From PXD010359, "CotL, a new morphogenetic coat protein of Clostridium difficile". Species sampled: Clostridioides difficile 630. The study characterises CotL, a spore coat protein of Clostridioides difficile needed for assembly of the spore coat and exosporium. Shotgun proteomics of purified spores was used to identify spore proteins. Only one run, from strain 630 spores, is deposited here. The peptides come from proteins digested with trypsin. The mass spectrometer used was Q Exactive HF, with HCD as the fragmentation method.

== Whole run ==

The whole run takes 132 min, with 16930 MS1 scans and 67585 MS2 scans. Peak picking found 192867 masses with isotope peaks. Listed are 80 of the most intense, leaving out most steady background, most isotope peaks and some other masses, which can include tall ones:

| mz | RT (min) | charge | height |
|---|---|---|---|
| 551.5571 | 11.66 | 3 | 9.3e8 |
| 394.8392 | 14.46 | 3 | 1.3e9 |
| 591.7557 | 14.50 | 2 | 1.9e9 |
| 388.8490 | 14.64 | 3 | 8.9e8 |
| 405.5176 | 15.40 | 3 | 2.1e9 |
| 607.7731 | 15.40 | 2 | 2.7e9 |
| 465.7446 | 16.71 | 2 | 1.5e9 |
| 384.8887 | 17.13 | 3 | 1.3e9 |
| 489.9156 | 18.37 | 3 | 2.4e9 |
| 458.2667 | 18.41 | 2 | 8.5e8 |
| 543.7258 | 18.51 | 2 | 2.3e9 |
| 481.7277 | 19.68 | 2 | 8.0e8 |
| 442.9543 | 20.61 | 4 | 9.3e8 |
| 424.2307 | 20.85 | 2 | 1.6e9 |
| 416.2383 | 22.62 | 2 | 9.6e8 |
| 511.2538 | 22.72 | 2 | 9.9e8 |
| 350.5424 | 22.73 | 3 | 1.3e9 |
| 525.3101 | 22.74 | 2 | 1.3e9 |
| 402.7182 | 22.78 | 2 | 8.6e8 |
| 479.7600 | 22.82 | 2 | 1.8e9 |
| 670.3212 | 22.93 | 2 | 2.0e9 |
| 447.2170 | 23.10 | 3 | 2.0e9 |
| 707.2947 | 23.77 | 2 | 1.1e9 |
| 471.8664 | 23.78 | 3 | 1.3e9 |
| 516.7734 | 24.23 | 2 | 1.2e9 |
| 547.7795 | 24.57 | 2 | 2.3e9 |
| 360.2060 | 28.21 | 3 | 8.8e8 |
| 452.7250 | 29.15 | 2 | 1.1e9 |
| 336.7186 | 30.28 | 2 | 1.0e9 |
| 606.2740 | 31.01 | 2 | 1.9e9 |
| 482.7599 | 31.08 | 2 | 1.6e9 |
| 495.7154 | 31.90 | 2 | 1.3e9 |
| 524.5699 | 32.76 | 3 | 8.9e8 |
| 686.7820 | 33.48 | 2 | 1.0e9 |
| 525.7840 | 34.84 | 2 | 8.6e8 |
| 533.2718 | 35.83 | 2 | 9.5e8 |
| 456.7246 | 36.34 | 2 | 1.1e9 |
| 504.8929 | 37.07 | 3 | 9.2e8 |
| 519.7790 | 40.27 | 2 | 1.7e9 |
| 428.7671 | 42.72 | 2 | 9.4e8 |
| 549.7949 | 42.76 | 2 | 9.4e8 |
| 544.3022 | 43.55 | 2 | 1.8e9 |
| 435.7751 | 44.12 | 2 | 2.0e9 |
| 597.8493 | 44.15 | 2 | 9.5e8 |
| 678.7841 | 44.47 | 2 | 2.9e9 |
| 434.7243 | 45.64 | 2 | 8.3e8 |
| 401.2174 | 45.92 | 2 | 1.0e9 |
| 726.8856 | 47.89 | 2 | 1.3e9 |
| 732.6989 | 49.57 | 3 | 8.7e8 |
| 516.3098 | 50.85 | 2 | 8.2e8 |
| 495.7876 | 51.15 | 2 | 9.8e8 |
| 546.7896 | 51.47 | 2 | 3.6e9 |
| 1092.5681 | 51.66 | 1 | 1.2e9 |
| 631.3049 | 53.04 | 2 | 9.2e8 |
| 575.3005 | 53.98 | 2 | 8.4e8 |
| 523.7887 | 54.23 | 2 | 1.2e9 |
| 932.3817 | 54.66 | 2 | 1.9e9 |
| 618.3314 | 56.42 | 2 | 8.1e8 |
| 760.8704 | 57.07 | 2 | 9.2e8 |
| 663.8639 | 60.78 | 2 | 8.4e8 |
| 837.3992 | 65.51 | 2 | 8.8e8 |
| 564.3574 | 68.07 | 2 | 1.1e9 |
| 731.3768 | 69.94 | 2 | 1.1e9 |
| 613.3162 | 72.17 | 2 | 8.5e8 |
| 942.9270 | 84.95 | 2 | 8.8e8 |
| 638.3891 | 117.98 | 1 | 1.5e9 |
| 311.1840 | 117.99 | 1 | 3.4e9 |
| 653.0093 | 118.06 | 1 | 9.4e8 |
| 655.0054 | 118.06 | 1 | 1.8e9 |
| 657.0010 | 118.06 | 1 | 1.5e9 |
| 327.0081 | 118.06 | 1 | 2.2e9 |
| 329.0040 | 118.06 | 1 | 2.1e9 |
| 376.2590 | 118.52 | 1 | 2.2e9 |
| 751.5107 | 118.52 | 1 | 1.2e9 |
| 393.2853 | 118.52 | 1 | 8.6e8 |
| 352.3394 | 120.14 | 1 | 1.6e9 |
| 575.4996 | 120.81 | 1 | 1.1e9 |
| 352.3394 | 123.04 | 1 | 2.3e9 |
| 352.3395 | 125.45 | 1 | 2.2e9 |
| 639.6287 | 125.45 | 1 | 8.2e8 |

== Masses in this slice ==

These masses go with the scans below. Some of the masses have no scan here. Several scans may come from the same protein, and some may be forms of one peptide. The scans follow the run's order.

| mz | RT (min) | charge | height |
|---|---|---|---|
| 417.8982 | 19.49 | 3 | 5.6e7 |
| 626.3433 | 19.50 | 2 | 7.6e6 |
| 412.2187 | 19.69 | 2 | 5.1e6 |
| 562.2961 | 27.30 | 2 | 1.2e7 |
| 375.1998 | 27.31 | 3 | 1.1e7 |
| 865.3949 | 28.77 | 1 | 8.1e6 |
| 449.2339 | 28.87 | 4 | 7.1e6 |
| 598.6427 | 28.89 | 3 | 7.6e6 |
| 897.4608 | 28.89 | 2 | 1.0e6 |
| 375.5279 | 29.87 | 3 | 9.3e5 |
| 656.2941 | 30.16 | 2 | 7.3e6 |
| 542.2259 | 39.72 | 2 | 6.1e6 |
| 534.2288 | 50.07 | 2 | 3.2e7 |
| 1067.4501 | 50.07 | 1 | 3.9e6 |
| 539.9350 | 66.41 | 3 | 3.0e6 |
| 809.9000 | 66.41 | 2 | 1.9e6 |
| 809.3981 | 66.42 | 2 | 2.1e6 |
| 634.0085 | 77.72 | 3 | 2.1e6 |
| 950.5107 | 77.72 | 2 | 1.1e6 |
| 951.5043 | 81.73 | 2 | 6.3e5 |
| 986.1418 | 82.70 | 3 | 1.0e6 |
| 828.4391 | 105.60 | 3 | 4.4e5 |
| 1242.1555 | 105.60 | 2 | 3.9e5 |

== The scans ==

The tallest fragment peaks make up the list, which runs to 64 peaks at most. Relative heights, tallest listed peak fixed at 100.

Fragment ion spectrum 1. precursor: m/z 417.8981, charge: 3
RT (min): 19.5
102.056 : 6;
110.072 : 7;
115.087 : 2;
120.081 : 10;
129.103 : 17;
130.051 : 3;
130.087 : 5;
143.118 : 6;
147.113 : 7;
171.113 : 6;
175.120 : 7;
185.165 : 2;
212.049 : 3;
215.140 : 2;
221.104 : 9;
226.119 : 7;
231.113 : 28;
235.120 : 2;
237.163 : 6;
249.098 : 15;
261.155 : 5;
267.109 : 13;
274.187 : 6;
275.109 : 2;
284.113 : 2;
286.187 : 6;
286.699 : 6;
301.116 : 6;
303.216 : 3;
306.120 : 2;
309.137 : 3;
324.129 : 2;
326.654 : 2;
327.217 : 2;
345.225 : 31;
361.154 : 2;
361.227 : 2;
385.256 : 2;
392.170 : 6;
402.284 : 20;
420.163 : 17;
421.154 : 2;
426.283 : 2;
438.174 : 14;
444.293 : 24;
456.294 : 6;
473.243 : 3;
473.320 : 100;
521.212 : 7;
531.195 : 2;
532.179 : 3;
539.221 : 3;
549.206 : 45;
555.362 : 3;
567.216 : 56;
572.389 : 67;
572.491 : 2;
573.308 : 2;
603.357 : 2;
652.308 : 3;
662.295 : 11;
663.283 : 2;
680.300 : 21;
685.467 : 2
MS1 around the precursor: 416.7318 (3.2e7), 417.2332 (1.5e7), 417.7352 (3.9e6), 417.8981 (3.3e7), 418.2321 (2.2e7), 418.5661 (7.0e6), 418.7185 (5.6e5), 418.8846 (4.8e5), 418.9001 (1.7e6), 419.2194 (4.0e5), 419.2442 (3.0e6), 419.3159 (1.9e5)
Peptide: EHGNELVAVRK, probability 0.99
Source protein: Glutamine--fructose-6-phosphate aminotransferase [isomerizing] (glmS, Q18CK9)
Ions assigned:
473.32,y4
572.39,y5
567.22,b5
549.21,b5-H2O
680.30,b6
402.28,y3
420.16,b4-H2O
129.10,y1-H2O
249.10,b2-H2O
438.17,b4
267.11,b2
662.30,b6-H2O
110.07,imm. H
147.11,y1
286.19,y2-NH3
102.06,a1
237.16,y4++
286.70,y5++
456.29,y4-NH3
301.12,GNE internal
171.11,VA internal
143.12,VA-CO internal
130.09,y1-NH3
555.36,y5-NH3
539.22,a5
652.31,a6
303.22,y2
663.28,b6-NH3
327.22,AVR internal
275.11,b5-H2O++
284.11,b5++
306.12,b3-H2O
685.47,y6
324.13,b3
421.15,b4-NH3
426.28,VAVR internal
385.26,y3-NH3

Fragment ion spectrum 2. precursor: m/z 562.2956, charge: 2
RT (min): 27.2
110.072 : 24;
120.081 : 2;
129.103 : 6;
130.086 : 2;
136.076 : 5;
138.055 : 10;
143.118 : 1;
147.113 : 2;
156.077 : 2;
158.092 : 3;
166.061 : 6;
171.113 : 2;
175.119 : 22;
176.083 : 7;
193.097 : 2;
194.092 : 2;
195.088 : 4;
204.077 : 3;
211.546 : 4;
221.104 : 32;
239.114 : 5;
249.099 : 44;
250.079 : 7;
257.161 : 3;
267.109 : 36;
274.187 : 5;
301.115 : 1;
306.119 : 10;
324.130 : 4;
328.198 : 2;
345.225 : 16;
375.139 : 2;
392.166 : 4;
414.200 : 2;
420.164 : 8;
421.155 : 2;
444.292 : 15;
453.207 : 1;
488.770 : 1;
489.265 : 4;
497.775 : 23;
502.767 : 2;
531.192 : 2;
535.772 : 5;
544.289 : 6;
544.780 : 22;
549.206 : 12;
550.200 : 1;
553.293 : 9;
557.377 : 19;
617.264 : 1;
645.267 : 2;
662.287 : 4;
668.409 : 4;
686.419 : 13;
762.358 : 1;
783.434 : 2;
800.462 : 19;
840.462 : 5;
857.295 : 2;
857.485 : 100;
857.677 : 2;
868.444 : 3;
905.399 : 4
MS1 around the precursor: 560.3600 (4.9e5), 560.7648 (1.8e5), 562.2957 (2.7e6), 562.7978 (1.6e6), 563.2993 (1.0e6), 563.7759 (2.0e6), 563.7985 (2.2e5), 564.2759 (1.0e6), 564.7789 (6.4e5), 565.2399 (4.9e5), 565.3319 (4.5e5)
Against scan 1, the neutral mass is about 128.10 Da lighter. The peaks in common include that scan's b2 and b3. Shifted by that mass: that scan's y2 to 175.12 (y1 here), y3 to 274.19 (y2 here), y4 to 345.23 (y3 here), y5 to 444.29 (y4 here), y6 to 557.38 (y5 here).
Peptide: EHGNELVAVR, probability 0.99
Source protein: Glutamine--fructose-6-phosphate aminotransferase [isomerizing] (glmS, Q18CK9)
Ions assigned:
857.49,y8
249.10,b2-H2O
267.11,b2
110.07,imm. H
497.78,y9++
175.12,y1
800.46,y7
557.38,y5
345.23,y3
444.29,y4
686.42,y6
549.21,b5-H2O
306.12,b3-H2O
553.29,p-H2O++
420.16,b4-H2O
840.46,y8-NH3
239.11,a2
274.19,y2
324.13,b3
662.29,b6-H2O
195.09,HG internal
668.41,y6-H2O
489.27,y9-NH3++
257.16,y2-NH3
158.09,y1-NH3
328.20,y3-NH3
414.20,GNEL internal
171.11,VA internal
783.43,y7-NH3
488.77,y9-H2O++
143.12,VA-CO internal
301.12,GNE internal

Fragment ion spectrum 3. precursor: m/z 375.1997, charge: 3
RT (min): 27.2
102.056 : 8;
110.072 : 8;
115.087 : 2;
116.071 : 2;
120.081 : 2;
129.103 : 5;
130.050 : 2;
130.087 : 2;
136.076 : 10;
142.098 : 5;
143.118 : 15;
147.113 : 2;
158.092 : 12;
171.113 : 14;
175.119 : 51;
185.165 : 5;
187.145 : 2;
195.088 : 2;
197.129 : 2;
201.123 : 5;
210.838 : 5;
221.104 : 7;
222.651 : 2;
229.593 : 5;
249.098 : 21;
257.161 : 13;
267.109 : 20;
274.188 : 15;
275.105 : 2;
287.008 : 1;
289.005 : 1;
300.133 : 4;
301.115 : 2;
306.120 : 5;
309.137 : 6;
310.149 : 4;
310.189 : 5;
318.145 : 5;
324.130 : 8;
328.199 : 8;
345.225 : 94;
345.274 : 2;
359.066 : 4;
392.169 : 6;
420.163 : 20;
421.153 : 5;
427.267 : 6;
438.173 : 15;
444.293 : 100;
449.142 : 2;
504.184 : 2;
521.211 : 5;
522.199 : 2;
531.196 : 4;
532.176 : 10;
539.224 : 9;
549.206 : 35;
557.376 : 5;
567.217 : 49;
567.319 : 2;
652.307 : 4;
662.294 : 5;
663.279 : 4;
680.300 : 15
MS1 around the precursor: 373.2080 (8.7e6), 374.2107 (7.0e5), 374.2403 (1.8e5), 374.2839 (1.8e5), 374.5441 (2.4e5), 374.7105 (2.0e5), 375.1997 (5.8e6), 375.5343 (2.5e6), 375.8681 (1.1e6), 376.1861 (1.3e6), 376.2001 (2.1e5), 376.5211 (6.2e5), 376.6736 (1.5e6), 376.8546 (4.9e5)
Same neutral mass as scan 2, in a different charge state and at about the same time. Recurring here: scan 2's b2, b3, y1, y2, y3, y4 and y5.
Peptide: EHGNELVAVR, probability 0.99
Source protein: Glutamine--fructose-6-phosphate aminotransferase [isomerizing] (glmS, Q18CK9)
Ions assigned:
444.29,y4
345.23,y3
175.12,y1
567.22,b5
549.21,b5-H2O
249.10,b2-H2O
420.16,b4-H2O
267.11,b2
143.12,VA-CO internal
438.17,b4
274.19,y2
680.30,b6
171.11,VA internal
257.16,y2-NH3
158.09,y1-NH3
539.22,a5
102.06,a1
110.07,imm. H
328.20,y3-NH3
324.13,b3
427.27,y4-NH3
306.12,b3-H2O
557.38,y5
662.29,b6-H2O
663.28,b6-NH3
652.31,a6
301.12,GNE internal
222.65,y4++
195.09,HG internal
275.11,b5-H2O++

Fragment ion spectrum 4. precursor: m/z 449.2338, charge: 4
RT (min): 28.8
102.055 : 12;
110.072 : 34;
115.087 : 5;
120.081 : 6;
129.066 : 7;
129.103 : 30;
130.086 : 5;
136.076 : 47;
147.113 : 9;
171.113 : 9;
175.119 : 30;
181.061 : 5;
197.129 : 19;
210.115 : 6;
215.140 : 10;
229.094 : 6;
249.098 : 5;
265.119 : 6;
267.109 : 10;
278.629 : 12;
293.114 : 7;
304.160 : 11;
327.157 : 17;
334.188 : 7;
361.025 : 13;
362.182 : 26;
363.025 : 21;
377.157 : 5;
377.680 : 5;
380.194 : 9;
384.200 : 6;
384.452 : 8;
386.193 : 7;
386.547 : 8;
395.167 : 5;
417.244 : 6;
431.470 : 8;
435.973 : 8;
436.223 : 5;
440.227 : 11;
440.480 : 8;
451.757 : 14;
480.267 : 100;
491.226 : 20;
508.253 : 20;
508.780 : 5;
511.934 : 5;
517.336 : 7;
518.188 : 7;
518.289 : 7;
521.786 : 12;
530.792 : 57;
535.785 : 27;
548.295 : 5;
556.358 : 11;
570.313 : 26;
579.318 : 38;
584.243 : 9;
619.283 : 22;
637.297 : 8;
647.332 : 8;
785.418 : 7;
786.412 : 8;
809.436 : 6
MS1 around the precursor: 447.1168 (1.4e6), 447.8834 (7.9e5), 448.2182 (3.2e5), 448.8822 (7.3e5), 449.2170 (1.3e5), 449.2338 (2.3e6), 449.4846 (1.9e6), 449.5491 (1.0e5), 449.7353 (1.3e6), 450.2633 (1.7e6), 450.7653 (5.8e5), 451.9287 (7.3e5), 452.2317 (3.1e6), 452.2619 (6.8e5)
Peptide: EIHEQPTGVRETLER, probability 0.98
Source protein: Glutamine--fructose-6-phosphate aminotransferase [isomerizing] (glmS, Q18CK9)
Ions assigned:
480.27,y8++
530.79,y9++
579.32,y10++
110.07,imm. H
175.12,y1
570.31,y10-H2O++
362.18,b3-H2O
619.28,b5-H2O
491.23,b4-H2O
508.25,IHEQ internal
451.76,y7++
521.79,y9-H2O++
102.06,a1
304.16,y2
267.11,HE internal
215.14,a2
380.19,b3
637.30,b5
647.33,y5
386.55,y10+++
786.41,y6-NH3
518.29,y4
785.42,y6-H2O
417.24,y3
377.16,HEQ-H2O internal
395.17,HEQ internal
249.10,HE-H2O internal

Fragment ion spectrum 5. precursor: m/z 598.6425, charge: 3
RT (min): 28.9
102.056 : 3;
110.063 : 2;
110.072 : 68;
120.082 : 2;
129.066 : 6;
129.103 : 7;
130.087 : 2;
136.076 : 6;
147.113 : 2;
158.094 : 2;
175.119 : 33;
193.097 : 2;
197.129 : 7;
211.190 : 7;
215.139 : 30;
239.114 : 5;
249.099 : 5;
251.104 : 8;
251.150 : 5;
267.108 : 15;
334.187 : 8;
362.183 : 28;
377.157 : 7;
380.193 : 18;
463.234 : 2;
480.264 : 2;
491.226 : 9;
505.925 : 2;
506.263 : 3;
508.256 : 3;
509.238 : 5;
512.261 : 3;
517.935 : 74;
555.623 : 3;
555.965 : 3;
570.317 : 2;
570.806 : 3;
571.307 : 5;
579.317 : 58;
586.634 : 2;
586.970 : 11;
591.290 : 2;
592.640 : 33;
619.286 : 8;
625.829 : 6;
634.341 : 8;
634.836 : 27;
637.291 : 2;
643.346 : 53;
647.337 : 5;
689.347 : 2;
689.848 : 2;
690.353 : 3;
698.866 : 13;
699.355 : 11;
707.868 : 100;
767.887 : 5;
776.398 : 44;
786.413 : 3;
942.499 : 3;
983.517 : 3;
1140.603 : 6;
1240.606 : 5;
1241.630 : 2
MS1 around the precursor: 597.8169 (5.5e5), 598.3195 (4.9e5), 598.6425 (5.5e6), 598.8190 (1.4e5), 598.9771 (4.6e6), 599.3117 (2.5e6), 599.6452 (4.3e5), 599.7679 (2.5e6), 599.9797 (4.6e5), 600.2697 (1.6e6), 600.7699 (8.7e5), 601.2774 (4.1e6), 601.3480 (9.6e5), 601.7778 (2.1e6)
Same neutral mass as scan 4, in a different charge state and at about the same time. Recurring here: scan 4's b3, b5, y1, y5, y8++ and y10++.
Peptide: EIHEQPTGVRETLER, probability 0.99
Source protein: Glutamine--fructose-6-phosphate aminotransferase [isomerizing] (glmS, Q18CK9)
Ions assigned:
707.87,y12++
517.94,y13+++
110.07,imm. H
579.32,y10++
643.35,y11++
776.40,y13++
175.12,y1
592.64,p-H2O+++
215.14,a2
362.18,b3-H2O
634.84,y11-NH3++
380.19,b3
267.11,HE internal
698.87,y12-H2O++
699.36,y12-NH3++
491.23,b4-H2O
619.29,b5-H2O
634.34,y11-H2O++
1140.60,y10-NH3
509.24,b4
251.15,IH internal
239.11,HE-CO internal
767.89,y13-NH3++
647.34,y5
249.10,HE-H2O internal
690.35,b12++ 2nd isotope
102.06,a1
570.81,y10-NH3++
786.41,y6-NH3
942.50,y8-NH3
637.29,b5
689.85,b12++ isotope
158.09,y1-NH3
570.32,y10-H2O++
689.35,b12++
480.26,y8++

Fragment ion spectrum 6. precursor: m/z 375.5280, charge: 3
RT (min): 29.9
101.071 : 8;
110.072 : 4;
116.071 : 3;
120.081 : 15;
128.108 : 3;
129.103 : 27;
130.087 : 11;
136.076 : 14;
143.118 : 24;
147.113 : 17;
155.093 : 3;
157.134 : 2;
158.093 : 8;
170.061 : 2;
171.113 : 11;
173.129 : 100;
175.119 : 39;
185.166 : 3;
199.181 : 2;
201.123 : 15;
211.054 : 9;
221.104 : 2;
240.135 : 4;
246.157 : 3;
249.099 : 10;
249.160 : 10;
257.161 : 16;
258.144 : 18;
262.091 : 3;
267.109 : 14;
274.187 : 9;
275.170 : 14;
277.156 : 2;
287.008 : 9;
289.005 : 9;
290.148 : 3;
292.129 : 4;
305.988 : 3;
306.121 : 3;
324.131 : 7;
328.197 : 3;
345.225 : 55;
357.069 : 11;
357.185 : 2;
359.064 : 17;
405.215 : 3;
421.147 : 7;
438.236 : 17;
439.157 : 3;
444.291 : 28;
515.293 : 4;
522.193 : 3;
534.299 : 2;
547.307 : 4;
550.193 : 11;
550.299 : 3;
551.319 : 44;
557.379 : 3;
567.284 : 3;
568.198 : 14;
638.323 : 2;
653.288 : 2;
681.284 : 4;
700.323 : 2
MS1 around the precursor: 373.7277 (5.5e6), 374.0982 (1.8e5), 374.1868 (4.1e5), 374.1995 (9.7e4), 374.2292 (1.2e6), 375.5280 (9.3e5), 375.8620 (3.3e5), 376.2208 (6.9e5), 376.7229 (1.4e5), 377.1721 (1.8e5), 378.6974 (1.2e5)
Relative to scan 3, this peptide measures about 0.98 Da heavier. Shared peaks include that scan's b2, b3, y1, y2, y3, y4 and y5. Moved by the same mass: scan 3's b4 to 439.16, b5 to 568.20, b6 to 681.28.
Peptide: EHGN(+0.98)ELVAVR, probability 0.99
Source protein: Glutamine--fructose-6-phosphate aminotransferase [isomerizing] (glmS, Q18CK9)
Ions assigned:
345.23,y3
175.12,y1
444.29,y4
257.16,y2-NH3
568.20,b5
267.11,b2
550.19,b5-H2O
249.10,b2-H2O
274.19,y2
158.09,y1-NH3
421.15,b4-H2O
324.13,b3
110.07,imm. H
681.28,b6
439.16,b4
557.38,y5
306.12,b3-H2O
328.20,y3-NH3
653.29,a6

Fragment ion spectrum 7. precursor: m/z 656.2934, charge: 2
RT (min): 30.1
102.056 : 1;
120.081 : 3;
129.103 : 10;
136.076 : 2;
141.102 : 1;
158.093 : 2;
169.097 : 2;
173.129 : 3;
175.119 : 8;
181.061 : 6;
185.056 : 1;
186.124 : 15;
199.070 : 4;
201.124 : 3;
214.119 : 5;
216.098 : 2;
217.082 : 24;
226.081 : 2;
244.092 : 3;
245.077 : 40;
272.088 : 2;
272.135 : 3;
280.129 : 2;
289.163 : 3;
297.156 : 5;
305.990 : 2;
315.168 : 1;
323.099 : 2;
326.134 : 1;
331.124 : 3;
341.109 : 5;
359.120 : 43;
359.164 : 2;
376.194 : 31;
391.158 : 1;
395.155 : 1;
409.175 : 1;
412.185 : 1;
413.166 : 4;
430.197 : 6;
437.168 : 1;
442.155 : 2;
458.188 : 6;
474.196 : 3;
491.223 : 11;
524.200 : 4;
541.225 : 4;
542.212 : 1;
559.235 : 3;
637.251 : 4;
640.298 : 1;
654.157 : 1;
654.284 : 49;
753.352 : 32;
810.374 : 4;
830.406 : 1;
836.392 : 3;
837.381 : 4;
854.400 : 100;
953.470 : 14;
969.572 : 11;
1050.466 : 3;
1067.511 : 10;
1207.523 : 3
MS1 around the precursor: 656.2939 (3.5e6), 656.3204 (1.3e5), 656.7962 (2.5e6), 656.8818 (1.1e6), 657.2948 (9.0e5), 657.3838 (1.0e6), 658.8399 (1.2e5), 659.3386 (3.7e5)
Peptide: DENVTVYDSNR, probability 0.99
Source protein: Glutamine--fructose-6-phosphate aminotransferase [isomerizing] (glmS, Q18CK9)
Ions assigned:
854.40,y7
654.28,y5
359.12,b3
245.08,b2
753.35,y6
376.19,y3
217.08,a2
186.12,NV-CO internal
953.47,y8
491.22,y4
1067.51,y9
175.12,y1
458.19,b4
430.20,a4
297.16,NVT-H2O internal
214.12,NV internal
341.11,b3-H2O
541.23,b5-H2O
837.38,y7-NH3
559.24,b5
173.13,VT-CO internal
201.12,VT internal
244.09,EN internal
289.16,y2
474.20,y4-NH3
331.12,a3
836.39,y7-H2O
272.14,y2-NH3
136.08,imm. Y
158.09,y1-NH3
216.10,EN-CO internal
359.16,y3-NH3
226.08,EN-H2O internal
102.06,imm. E
640.30,b6-H2O
542.21,b5-NH3
315.17,NVT internal

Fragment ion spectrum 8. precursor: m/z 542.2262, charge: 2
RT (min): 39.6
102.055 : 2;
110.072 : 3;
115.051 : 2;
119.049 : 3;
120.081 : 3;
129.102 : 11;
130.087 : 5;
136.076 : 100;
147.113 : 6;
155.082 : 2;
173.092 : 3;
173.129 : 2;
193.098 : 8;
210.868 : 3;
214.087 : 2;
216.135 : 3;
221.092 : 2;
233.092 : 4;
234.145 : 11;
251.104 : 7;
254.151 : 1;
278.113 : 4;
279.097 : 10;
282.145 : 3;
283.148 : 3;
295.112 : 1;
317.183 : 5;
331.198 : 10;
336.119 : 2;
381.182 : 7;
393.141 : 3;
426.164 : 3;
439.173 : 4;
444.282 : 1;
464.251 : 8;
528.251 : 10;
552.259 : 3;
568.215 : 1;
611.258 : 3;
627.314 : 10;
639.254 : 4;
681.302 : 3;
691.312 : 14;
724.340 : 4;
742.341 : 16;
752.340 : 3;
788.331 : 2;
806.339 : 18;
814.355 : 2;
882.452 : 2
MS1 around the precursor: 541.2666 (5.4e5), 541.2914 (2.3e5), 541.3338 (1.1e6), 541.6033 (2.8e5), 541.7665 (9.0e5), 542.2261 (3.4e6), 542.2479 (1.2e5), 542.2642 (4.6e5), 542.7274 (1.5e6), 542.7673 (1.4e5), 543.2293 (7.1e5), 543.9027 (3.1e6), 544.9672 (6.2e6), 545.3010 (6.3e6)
Peptide: GGYDYFM(+15.99)SK, probability 0.99
Source protein: Glutamine--fructose-6-phosphate aminotransferase [isomerizing] (glmS, Q18CK9)
Ions assigned:
136.08,imm. Y
806.34,y6
742.34,y6-CH4SO
691.31,y5
129.10,y1-H2O
234.15,y2
627.31,y5-CH4SO
528.25,y4
279.10,YD internal
193.10,GY-CO internal
464.25,y4-CH4SO
381.18,y3
251.10,YD-CO internal
147.11,y1
317.18,y3-CH4SO
130.09,y1-NH3
278.11,b3
426.16,DYF internal
120.08,imm. F
393.14,b4
216.14,y2-H2O
115.05,b2
788.33,y6-H2O
221.09,GY internal
336.12,GYD internal
295.11,FM(+15.99) internal

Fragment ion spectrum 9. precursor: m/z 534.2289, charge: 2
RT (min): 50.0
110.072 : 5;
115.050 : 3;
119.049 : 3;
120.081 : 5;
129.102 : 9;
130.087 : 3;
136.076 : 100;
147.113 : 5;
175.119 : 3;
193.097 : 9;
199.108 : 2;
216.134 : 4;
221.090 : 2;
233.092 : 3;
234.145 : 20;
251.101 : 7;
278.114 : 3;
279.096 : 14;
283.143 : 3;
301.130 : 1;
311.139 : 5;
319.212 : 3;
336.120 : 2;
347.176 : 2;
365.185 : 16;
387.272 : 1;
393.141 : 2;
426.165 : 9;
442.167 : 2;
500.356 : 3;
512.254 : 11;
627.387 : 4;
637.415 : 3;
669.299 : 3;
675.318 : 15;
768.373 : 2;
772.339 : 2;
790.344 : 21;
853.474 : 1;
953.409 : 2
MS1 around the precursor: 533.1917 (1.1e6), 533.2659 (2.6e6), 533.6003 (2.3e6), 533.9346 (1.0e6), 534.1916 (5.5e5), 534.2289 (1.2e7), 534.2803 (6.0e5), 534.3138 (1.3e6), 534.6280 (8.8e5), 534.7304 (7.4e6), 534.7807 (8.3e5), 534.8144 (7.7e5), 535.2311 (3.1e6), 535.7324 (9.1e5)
Against scan 8, this peptide measures about 15.99 Da lighter. Recurring here: scan 8's b2, b3, b4, y1 and y2. Moved by the same mass: scan 8's y3 to 365.19, y4 to 512.25, y5 to 675.32, y6 to 790.34.
Peptide: GGYDYFMSK, probability 0.99
Source protein: Glutamine--fructose-6-phosphate aminotransferase [isomerizing] (glmS, Q18CK9)
Ions assigned:
136.08,imm. Y
790.34,y6
234.15,y2
365.19,y3
675.32,y5
279.10,YD internal
512.25,y4
129.10,y1-H2O
426.17,DYF internal
193.10,GY-CO internal
251.10,YD-CO internal
147.11,y1
120.08,imm. F
311.14,YF internal
216.13,y2-H2O
130.09,y1-NH3
283.14,YF-CO internal
278.11,b3
115.05,b2
393.14,b4
953.41,y7
221.09,GY internal
772.34,y6-H2O
347.18,y3-H2O
336.12,GYD internal

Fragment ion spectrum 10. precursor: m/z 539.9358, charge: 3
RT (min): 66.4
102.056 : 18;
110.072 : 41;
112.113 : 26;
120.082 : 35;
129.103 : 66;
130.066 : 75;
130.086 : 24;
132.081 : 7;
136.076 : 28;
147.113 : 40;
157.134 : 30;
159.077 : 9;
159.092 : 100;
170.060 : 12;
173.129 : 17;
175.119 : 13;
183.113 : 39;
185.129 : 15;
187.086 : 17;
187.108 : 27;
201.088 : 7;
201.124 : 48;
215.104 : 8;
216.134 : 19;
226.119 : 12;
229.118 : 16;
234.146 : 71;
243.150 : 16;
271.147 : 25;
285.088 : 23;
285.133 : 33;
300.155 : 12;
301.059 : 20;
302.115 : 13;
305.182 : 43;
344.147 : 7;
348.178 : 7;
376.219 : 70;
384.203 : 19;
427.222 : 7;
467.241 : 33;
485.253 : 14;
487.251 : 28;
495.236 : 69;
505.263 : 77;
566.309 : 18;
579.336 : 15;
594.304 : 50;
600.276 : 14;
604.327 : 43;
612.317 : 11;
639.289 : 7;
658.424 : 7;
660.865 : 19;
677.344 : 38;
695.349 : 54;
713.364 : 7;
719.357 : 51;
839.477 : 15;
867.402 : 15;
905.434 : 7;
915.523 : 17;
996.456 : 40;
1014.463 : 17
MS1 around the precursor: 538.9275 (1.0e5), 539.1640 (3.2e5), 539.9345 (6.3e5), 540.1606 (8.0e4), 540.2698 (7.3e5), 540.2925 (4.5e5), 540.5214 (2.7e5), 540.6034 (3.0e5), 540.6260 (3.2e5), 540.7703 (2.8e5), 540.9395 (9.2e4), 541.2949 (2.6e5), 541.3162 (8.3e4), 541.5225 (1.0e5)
Peptide: EVFHVTWDVEAASK, probability 0.99
Source protein: Glutamine--fructose-6-phosphate aminotransferase [isomerizing] (glmS, Q18CK9)
Ions assigned:
159.09,imm. W
505.26,y5
234.15,y2
376.22,y4
495.24,b4-H2O
129.10,y1-H2O
695.35,y12++
719.36,y7
594.30,b5-H2O
201.12,a2
305.18,y3
604.33,y6
110.07,imm. H
147.11,y1
996.46,b8-H2O
120.08,imm. F
285.13,FH internal
487.25,y5-H2O
187.11,DV-CO internal
130.09,y1-NH3
384.20,VFH internal
216.13,y2-H2O
102.06,a1
1014.46,b8
229.12,b2
485.25,FHVT internal
302.12,WD internal
300.16,VEA internal
612.32,b5
159.08,AS internal
215.10,DV internal
201.09,EA internal
713.36,b6
348.18,b6-H2O++
905.43,y8
344.15,DVE internal

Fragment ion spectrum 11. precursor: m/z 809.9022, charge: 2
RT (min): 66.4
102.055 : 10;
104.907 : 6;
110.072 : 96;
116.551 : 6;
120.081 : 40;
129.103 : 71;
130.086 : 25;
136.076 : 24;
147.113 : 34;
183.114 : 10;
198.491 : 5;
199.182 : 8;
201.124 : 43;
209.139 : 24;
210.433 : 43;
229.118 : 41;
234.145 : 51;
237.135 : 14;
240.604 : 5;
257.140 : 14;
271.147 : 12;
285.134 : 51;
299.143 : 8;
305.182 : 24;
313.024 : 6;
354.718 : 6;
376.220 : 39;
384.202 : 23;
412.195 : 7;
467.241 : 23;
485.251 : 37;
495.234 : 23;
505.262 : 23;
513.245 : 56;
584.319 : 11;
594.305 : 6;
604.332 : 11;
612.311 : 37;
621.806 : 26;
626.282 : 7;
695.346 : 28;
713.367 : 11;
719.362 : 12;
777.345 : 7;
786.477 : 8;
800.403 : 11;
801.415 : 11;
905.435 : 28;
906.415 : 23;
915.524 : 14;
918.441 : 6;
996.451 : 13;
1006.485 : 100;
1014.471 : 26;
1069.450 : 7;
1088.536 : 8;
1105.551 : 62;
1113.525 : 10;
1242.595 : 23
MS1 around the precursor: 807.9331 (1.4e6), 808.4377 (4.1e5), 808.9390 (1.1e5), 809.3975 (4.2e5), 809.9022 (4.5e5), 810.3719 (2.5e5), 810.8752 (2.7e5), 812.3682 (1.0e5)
Peptide: EVFHVTWDVEAASK picked at isotope +1, probability 0.99
Source protein: Glutamine--fructose-6-phosphate aminotransferase [isomerizing] (glmS, Q18CK9)
Ions assigned:
1006.49,y9
110.07,imm. H
129.10,y1-H2O
1105.55,y10
513.25,b4
285.13,FH internal
234.15,y2
201.12,a2
229.12,b2
120.08,imm. F
376.22,y4
612.31,b5
485.25,a4
147.11,y1
905.44,y8
695.35,y12++
1014.47,b8
621.81,y11++
130.09,y1-NH3
209.14,HV-CO internal
305.18,y3
495.23,b4-H2O
384.20,VFH internal
505.26,y5
1242.60,b10
237.14,HV internal
257.14,FH-CO internal
996.45,b8-H2O
719.36,y7
604.33,y6
800.40,p-H2O++
713.37,b6
584.32,a5
102.06,a1
1113.53,b9
1088.54,y10-NH3
594.31,b5-H2O

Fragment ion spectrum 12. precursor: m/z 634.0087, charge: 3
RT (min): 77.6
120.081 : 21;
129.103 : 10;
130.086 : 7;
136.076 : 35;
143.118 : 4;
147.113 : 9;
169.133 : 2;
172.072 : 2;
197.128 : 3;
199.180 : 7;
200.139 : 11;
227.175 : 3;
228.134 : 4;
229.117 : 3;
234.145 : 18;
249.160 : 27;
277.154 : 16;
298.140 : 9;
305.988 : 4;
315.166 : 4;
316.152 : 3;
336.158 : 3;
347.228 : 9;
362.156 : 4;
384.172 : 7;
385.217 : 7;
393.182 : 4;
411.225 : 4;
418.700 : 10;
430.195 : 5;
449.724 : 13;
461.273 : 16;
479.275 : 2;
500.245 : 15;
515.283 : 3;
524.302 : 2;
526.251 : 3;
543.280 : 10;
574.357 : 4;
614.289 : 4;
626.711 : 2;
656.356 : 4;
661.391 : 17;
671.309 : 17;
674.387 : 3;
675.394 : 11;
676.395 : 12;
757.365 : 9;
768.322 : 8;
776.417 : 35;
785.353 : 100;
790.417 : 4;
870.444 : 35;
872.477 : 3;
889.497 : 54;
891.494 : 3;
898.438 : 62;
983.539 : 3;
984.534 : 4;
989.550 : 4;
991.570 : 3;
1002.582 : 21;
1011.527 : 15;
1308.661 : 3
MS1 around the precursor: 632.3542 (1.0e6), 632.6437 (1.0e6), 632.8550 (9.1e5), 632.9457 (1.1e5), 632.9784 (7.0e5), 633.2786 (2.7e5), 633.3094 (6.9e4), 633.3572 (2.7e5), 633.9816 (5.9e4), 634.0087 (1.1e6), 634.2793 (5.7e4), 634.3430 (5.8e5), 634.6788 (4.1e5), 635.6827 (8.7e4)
Peptide: RLDDNGNIILDSINISK, probability 0.99
Source protein: Glutamine--fructose-6-phosphate aminotransferase [isomerizing] (glmS, Q18CK9)
Ions assigned:
785.35,b7
898.44,b8
889.50,y8
870.44,a8
776.42,y7
1002.58,y9
234.15,y2
671.31,b6
661.39,y6
461.27,y4
500.25,b4
1011.53,b9
449.72,b8++
200.14,NI-CO internal
129.10,y1-H2O
298.14,LDS-H2O internal
147.11,y1
347.23,y3
768.32,b7-NH3
130.09,y1-NH3
199.18,II-CO internal
384.17,b7-H2O++
385.22,b3
430.20,DSIN internal
228.13,NI internal
614.29,b5
393.18,b7++
315.17,SIN internal
574.36,y5
336.16,b6++
316.15,LDS internal
229.12,LD internal
1308.66,b12-H2O
227.18,II internal
172.07,NG internal

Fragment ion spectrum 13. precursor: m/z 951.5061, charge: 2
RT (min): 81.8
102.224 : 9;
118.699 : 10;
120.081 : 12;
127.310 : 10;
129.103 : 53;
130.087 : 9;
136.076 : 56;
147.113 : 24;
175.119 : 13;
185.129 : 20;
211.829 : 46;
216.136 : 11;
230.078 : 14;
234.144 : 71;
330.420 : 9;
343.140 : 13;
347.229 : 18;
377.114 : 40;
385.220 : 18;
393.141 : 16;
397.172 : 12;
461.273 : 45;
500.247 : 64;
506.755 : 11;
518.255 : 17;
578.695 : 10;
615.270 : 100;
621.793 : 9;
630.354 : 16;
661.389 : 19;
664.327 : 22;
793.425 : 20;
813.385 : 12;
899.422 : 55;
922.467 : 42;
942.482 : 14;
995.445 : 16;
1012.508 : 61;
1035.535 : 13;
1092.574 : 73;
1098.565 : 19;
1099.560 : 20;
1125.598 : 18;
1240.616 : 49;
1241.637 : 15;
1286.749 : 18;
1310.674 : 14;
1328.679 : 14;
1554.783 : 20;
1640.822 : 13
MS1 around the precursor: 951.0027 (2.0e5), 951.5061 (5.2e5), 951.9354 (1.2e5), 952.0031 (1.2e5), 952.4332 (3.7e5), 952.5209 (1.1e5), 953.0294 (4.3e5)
Peptide: RLDDN(+0.98)GNIILDSINISK picked at isotope +1, probability 0.90
Source protein: Glutamine--fructose-6-phosphate aminotransferase [isomerizing] (glmS, Q18CK9)
Ions assigned:
615.27,b5
234.14,y2
500.25,b4
1012.51,b9
899.42,b8
129.10,y1-H2O
1240.62,b11
461.27,y4
147.11,y1
664.33,b12++
1554.78,b14
661.39,y6
385.22,b3
347.23,y3
1125.60,b10
942.48,p-NH3++
216.14,y2-H2O
506.76,b9++
130.09,y1-NH3

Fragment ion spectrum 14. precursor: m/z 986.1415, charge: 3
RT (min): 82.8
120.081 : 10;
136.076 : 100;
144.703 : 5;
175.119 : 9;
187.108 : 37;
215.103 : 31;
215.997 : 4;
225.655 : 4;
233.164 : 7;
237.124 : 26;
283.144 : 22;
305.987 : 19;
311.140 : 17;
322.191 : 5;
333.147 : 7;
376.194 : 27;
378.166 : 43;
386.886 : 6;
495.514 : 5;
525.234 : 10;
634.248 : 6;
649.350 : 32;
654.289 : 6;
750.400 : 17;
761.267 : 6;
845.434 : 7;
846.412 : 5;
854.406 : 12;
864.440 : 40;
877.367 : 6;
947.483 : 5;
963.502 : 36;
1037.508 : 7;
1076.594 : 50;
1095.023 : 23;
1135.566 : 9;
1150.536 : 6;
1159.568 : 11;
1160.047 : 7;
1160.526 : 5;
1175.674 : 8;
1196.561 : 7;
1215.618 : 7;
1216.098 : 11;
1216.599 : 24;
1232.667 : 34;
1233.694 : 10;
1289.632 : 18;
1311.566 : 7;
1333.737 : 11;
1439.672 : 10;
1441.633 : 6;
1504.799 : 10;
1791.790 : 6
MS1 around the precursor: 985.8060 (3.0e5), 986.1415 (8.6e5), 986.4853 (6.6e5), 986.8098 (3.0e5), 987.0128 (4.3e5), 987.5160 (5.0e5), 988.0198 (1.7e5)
Peptide: DVYFLEN(+0.98)GEVVHLKDENVTVYDSNR picked at isotope +1, probability 0.90
Source protein: Glutamine--fructose-6-phosphate aminotransferase [isomerizing] (glmS, Q18CK9)
Ions assigned:
136.08,imm. Y
378.17,b3
187.11,a2
215.10,b2
376.19,y3
1216.60,y21++ isotope
1095.02,y19++
283.14,YF-CO internal
1289.63,y22++
311.14,YF internal
854.41,y7
1159.57,y20++
1216.10,y21++
525.23,b4
120.08,imm. F
1439.67,y12
175.12,y1
1196.56,y10
1037.51,y18++
1311.57,y11
654.29,y5
1150.54,y20-H2O++

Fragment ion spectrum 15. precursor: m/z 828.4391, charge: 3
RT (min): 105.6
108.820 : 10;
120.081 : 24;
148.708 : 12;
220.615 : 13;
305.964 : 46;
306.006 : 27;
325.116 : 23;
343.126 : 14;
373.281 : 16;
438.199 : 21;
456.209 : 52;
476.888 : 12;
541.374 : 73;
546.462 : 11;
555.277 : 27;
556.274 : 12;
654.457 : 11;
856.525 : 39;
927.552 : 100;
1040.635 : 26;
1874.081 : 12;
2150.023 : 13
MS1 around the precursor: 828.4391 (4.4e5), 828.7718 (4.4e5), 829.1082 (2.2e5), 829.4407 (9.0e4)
Peptide: (+43.01)-DSPLVVGVGEGENFIASDIPALLK, probability 0.40 / anything else, probability 0.60
Source protein: Glutamine--fructose-6-phosphate aminotransferase [isomerizing] (glmS, Q18CK9), if the peptide is right
Ions assigned:
927.55,y9
541.37,y5
456.21,b4
555.28,b5
1040.64,y10
120.08,imm. F
325.12,b3-H2O
438.20,b4-H2O
373.28,y3
343.13,b3
654.46,y6

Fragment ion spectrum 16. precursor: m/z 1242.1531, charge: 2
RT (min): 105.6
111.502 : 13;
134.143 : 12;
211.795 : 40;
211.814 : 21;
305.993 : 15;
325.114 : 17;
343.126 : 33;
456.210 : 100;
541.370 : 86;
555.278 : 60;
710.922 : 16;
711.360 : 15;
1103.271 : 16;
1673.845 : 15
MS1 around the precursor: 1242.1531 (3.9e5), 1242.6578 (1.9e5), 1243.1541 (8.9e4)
Peptide: (+43.01)-DSPLVVGVGEGENFIASDIPALLK, probability 0.40 / anything else, probability 0.60
Source protein: Glutamine--fructose-6-phosphate aminotransferase [isomerizing] (glmS, Q18CK9), if the peptide is right
Ions assigned:
456.21,b4
541.37,y5
555.28,b5
343.13,b3
325.11,b3-H2O
711.36,b7

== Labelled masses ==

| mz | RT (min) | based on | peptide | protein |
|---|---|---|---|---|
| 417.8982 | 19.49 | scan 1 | EHGNELVAVRK | glmS |
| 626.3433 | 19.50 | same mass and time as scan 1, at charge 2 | EHGNELVAVRK | glmS |
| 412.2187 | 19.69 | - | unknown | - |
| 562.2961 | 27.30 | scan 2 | EHGNELVAVR | glmS |
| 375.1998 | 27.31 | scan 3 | EHGNELVAVR | glmS |
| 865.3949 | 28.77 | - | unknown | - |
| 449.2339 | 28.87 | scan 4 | EIHEQPTGVRETLER | glmS |
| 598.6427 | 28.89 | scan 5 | EIHEQPTGVRETLER | glmS |
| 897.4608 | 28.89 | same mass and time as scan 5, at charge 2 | EIHEQPTGVRETLER | glmS |
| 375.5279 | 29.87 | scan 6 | EHGN(+0.98)ELVAVR | glmS |
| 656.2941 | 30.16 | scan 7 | DENVTVYDSNR | glmS |
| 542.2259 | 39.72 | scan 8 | GGYDYFM(+15.99)SK | glmS |
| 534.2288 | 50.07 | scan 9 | GGYDYFMSK | glmS |
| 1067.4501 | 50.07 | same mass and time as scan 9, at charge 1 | GGYDYFMSK | glmS |
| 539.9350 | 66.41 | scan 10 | EVFHVTWDVEAASK | glmS |
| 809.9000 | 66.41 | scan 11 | EVFHVTWDVEAASK picked at isotope +1 | glmS |
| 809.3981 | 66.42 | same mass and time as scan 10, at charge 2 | EVFHVTWDVEAASK | glmS |
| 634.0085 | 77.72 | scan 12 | RLDDNGNIILDSINISK | glmS |
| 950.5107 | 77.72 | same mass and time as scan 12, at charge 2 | RLDDNGNIILDSINISK | glmS |
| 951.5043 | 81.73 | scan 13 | RLDDN(+0.98)GNIILDSINISK picked at isotope +1 | glmS |
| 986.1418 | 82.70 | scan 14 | DVYFLEN(+0.98)GEVVHLKDENVTVYDSNR picked at isotope +1 | glmS |
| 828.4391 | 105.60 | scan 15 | (+43.01)-DSPLVVGVGEGENFIASDIPALLK (only a guess) | glmS, if the peptide is right |
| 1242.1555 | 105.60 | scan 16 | (+43.01)-DSPLVVGVGEGENFIASDIPALLK (only a guess) | glmS, if the peptide is right |

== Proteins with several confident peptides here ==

- Scans 1, 2, 3, 4, 5, 6, 7, 8, 9, 10, 11, 12, 13 and 14: 8 peptides of Glutamine--fructose-6-phosphate aminotransferase [isomerizing] (glmS, Q18CK9). These scans cover residues 166-176, 204-228 and 234-288 of its 610 residues. Scans 15 and 16 may belong here too.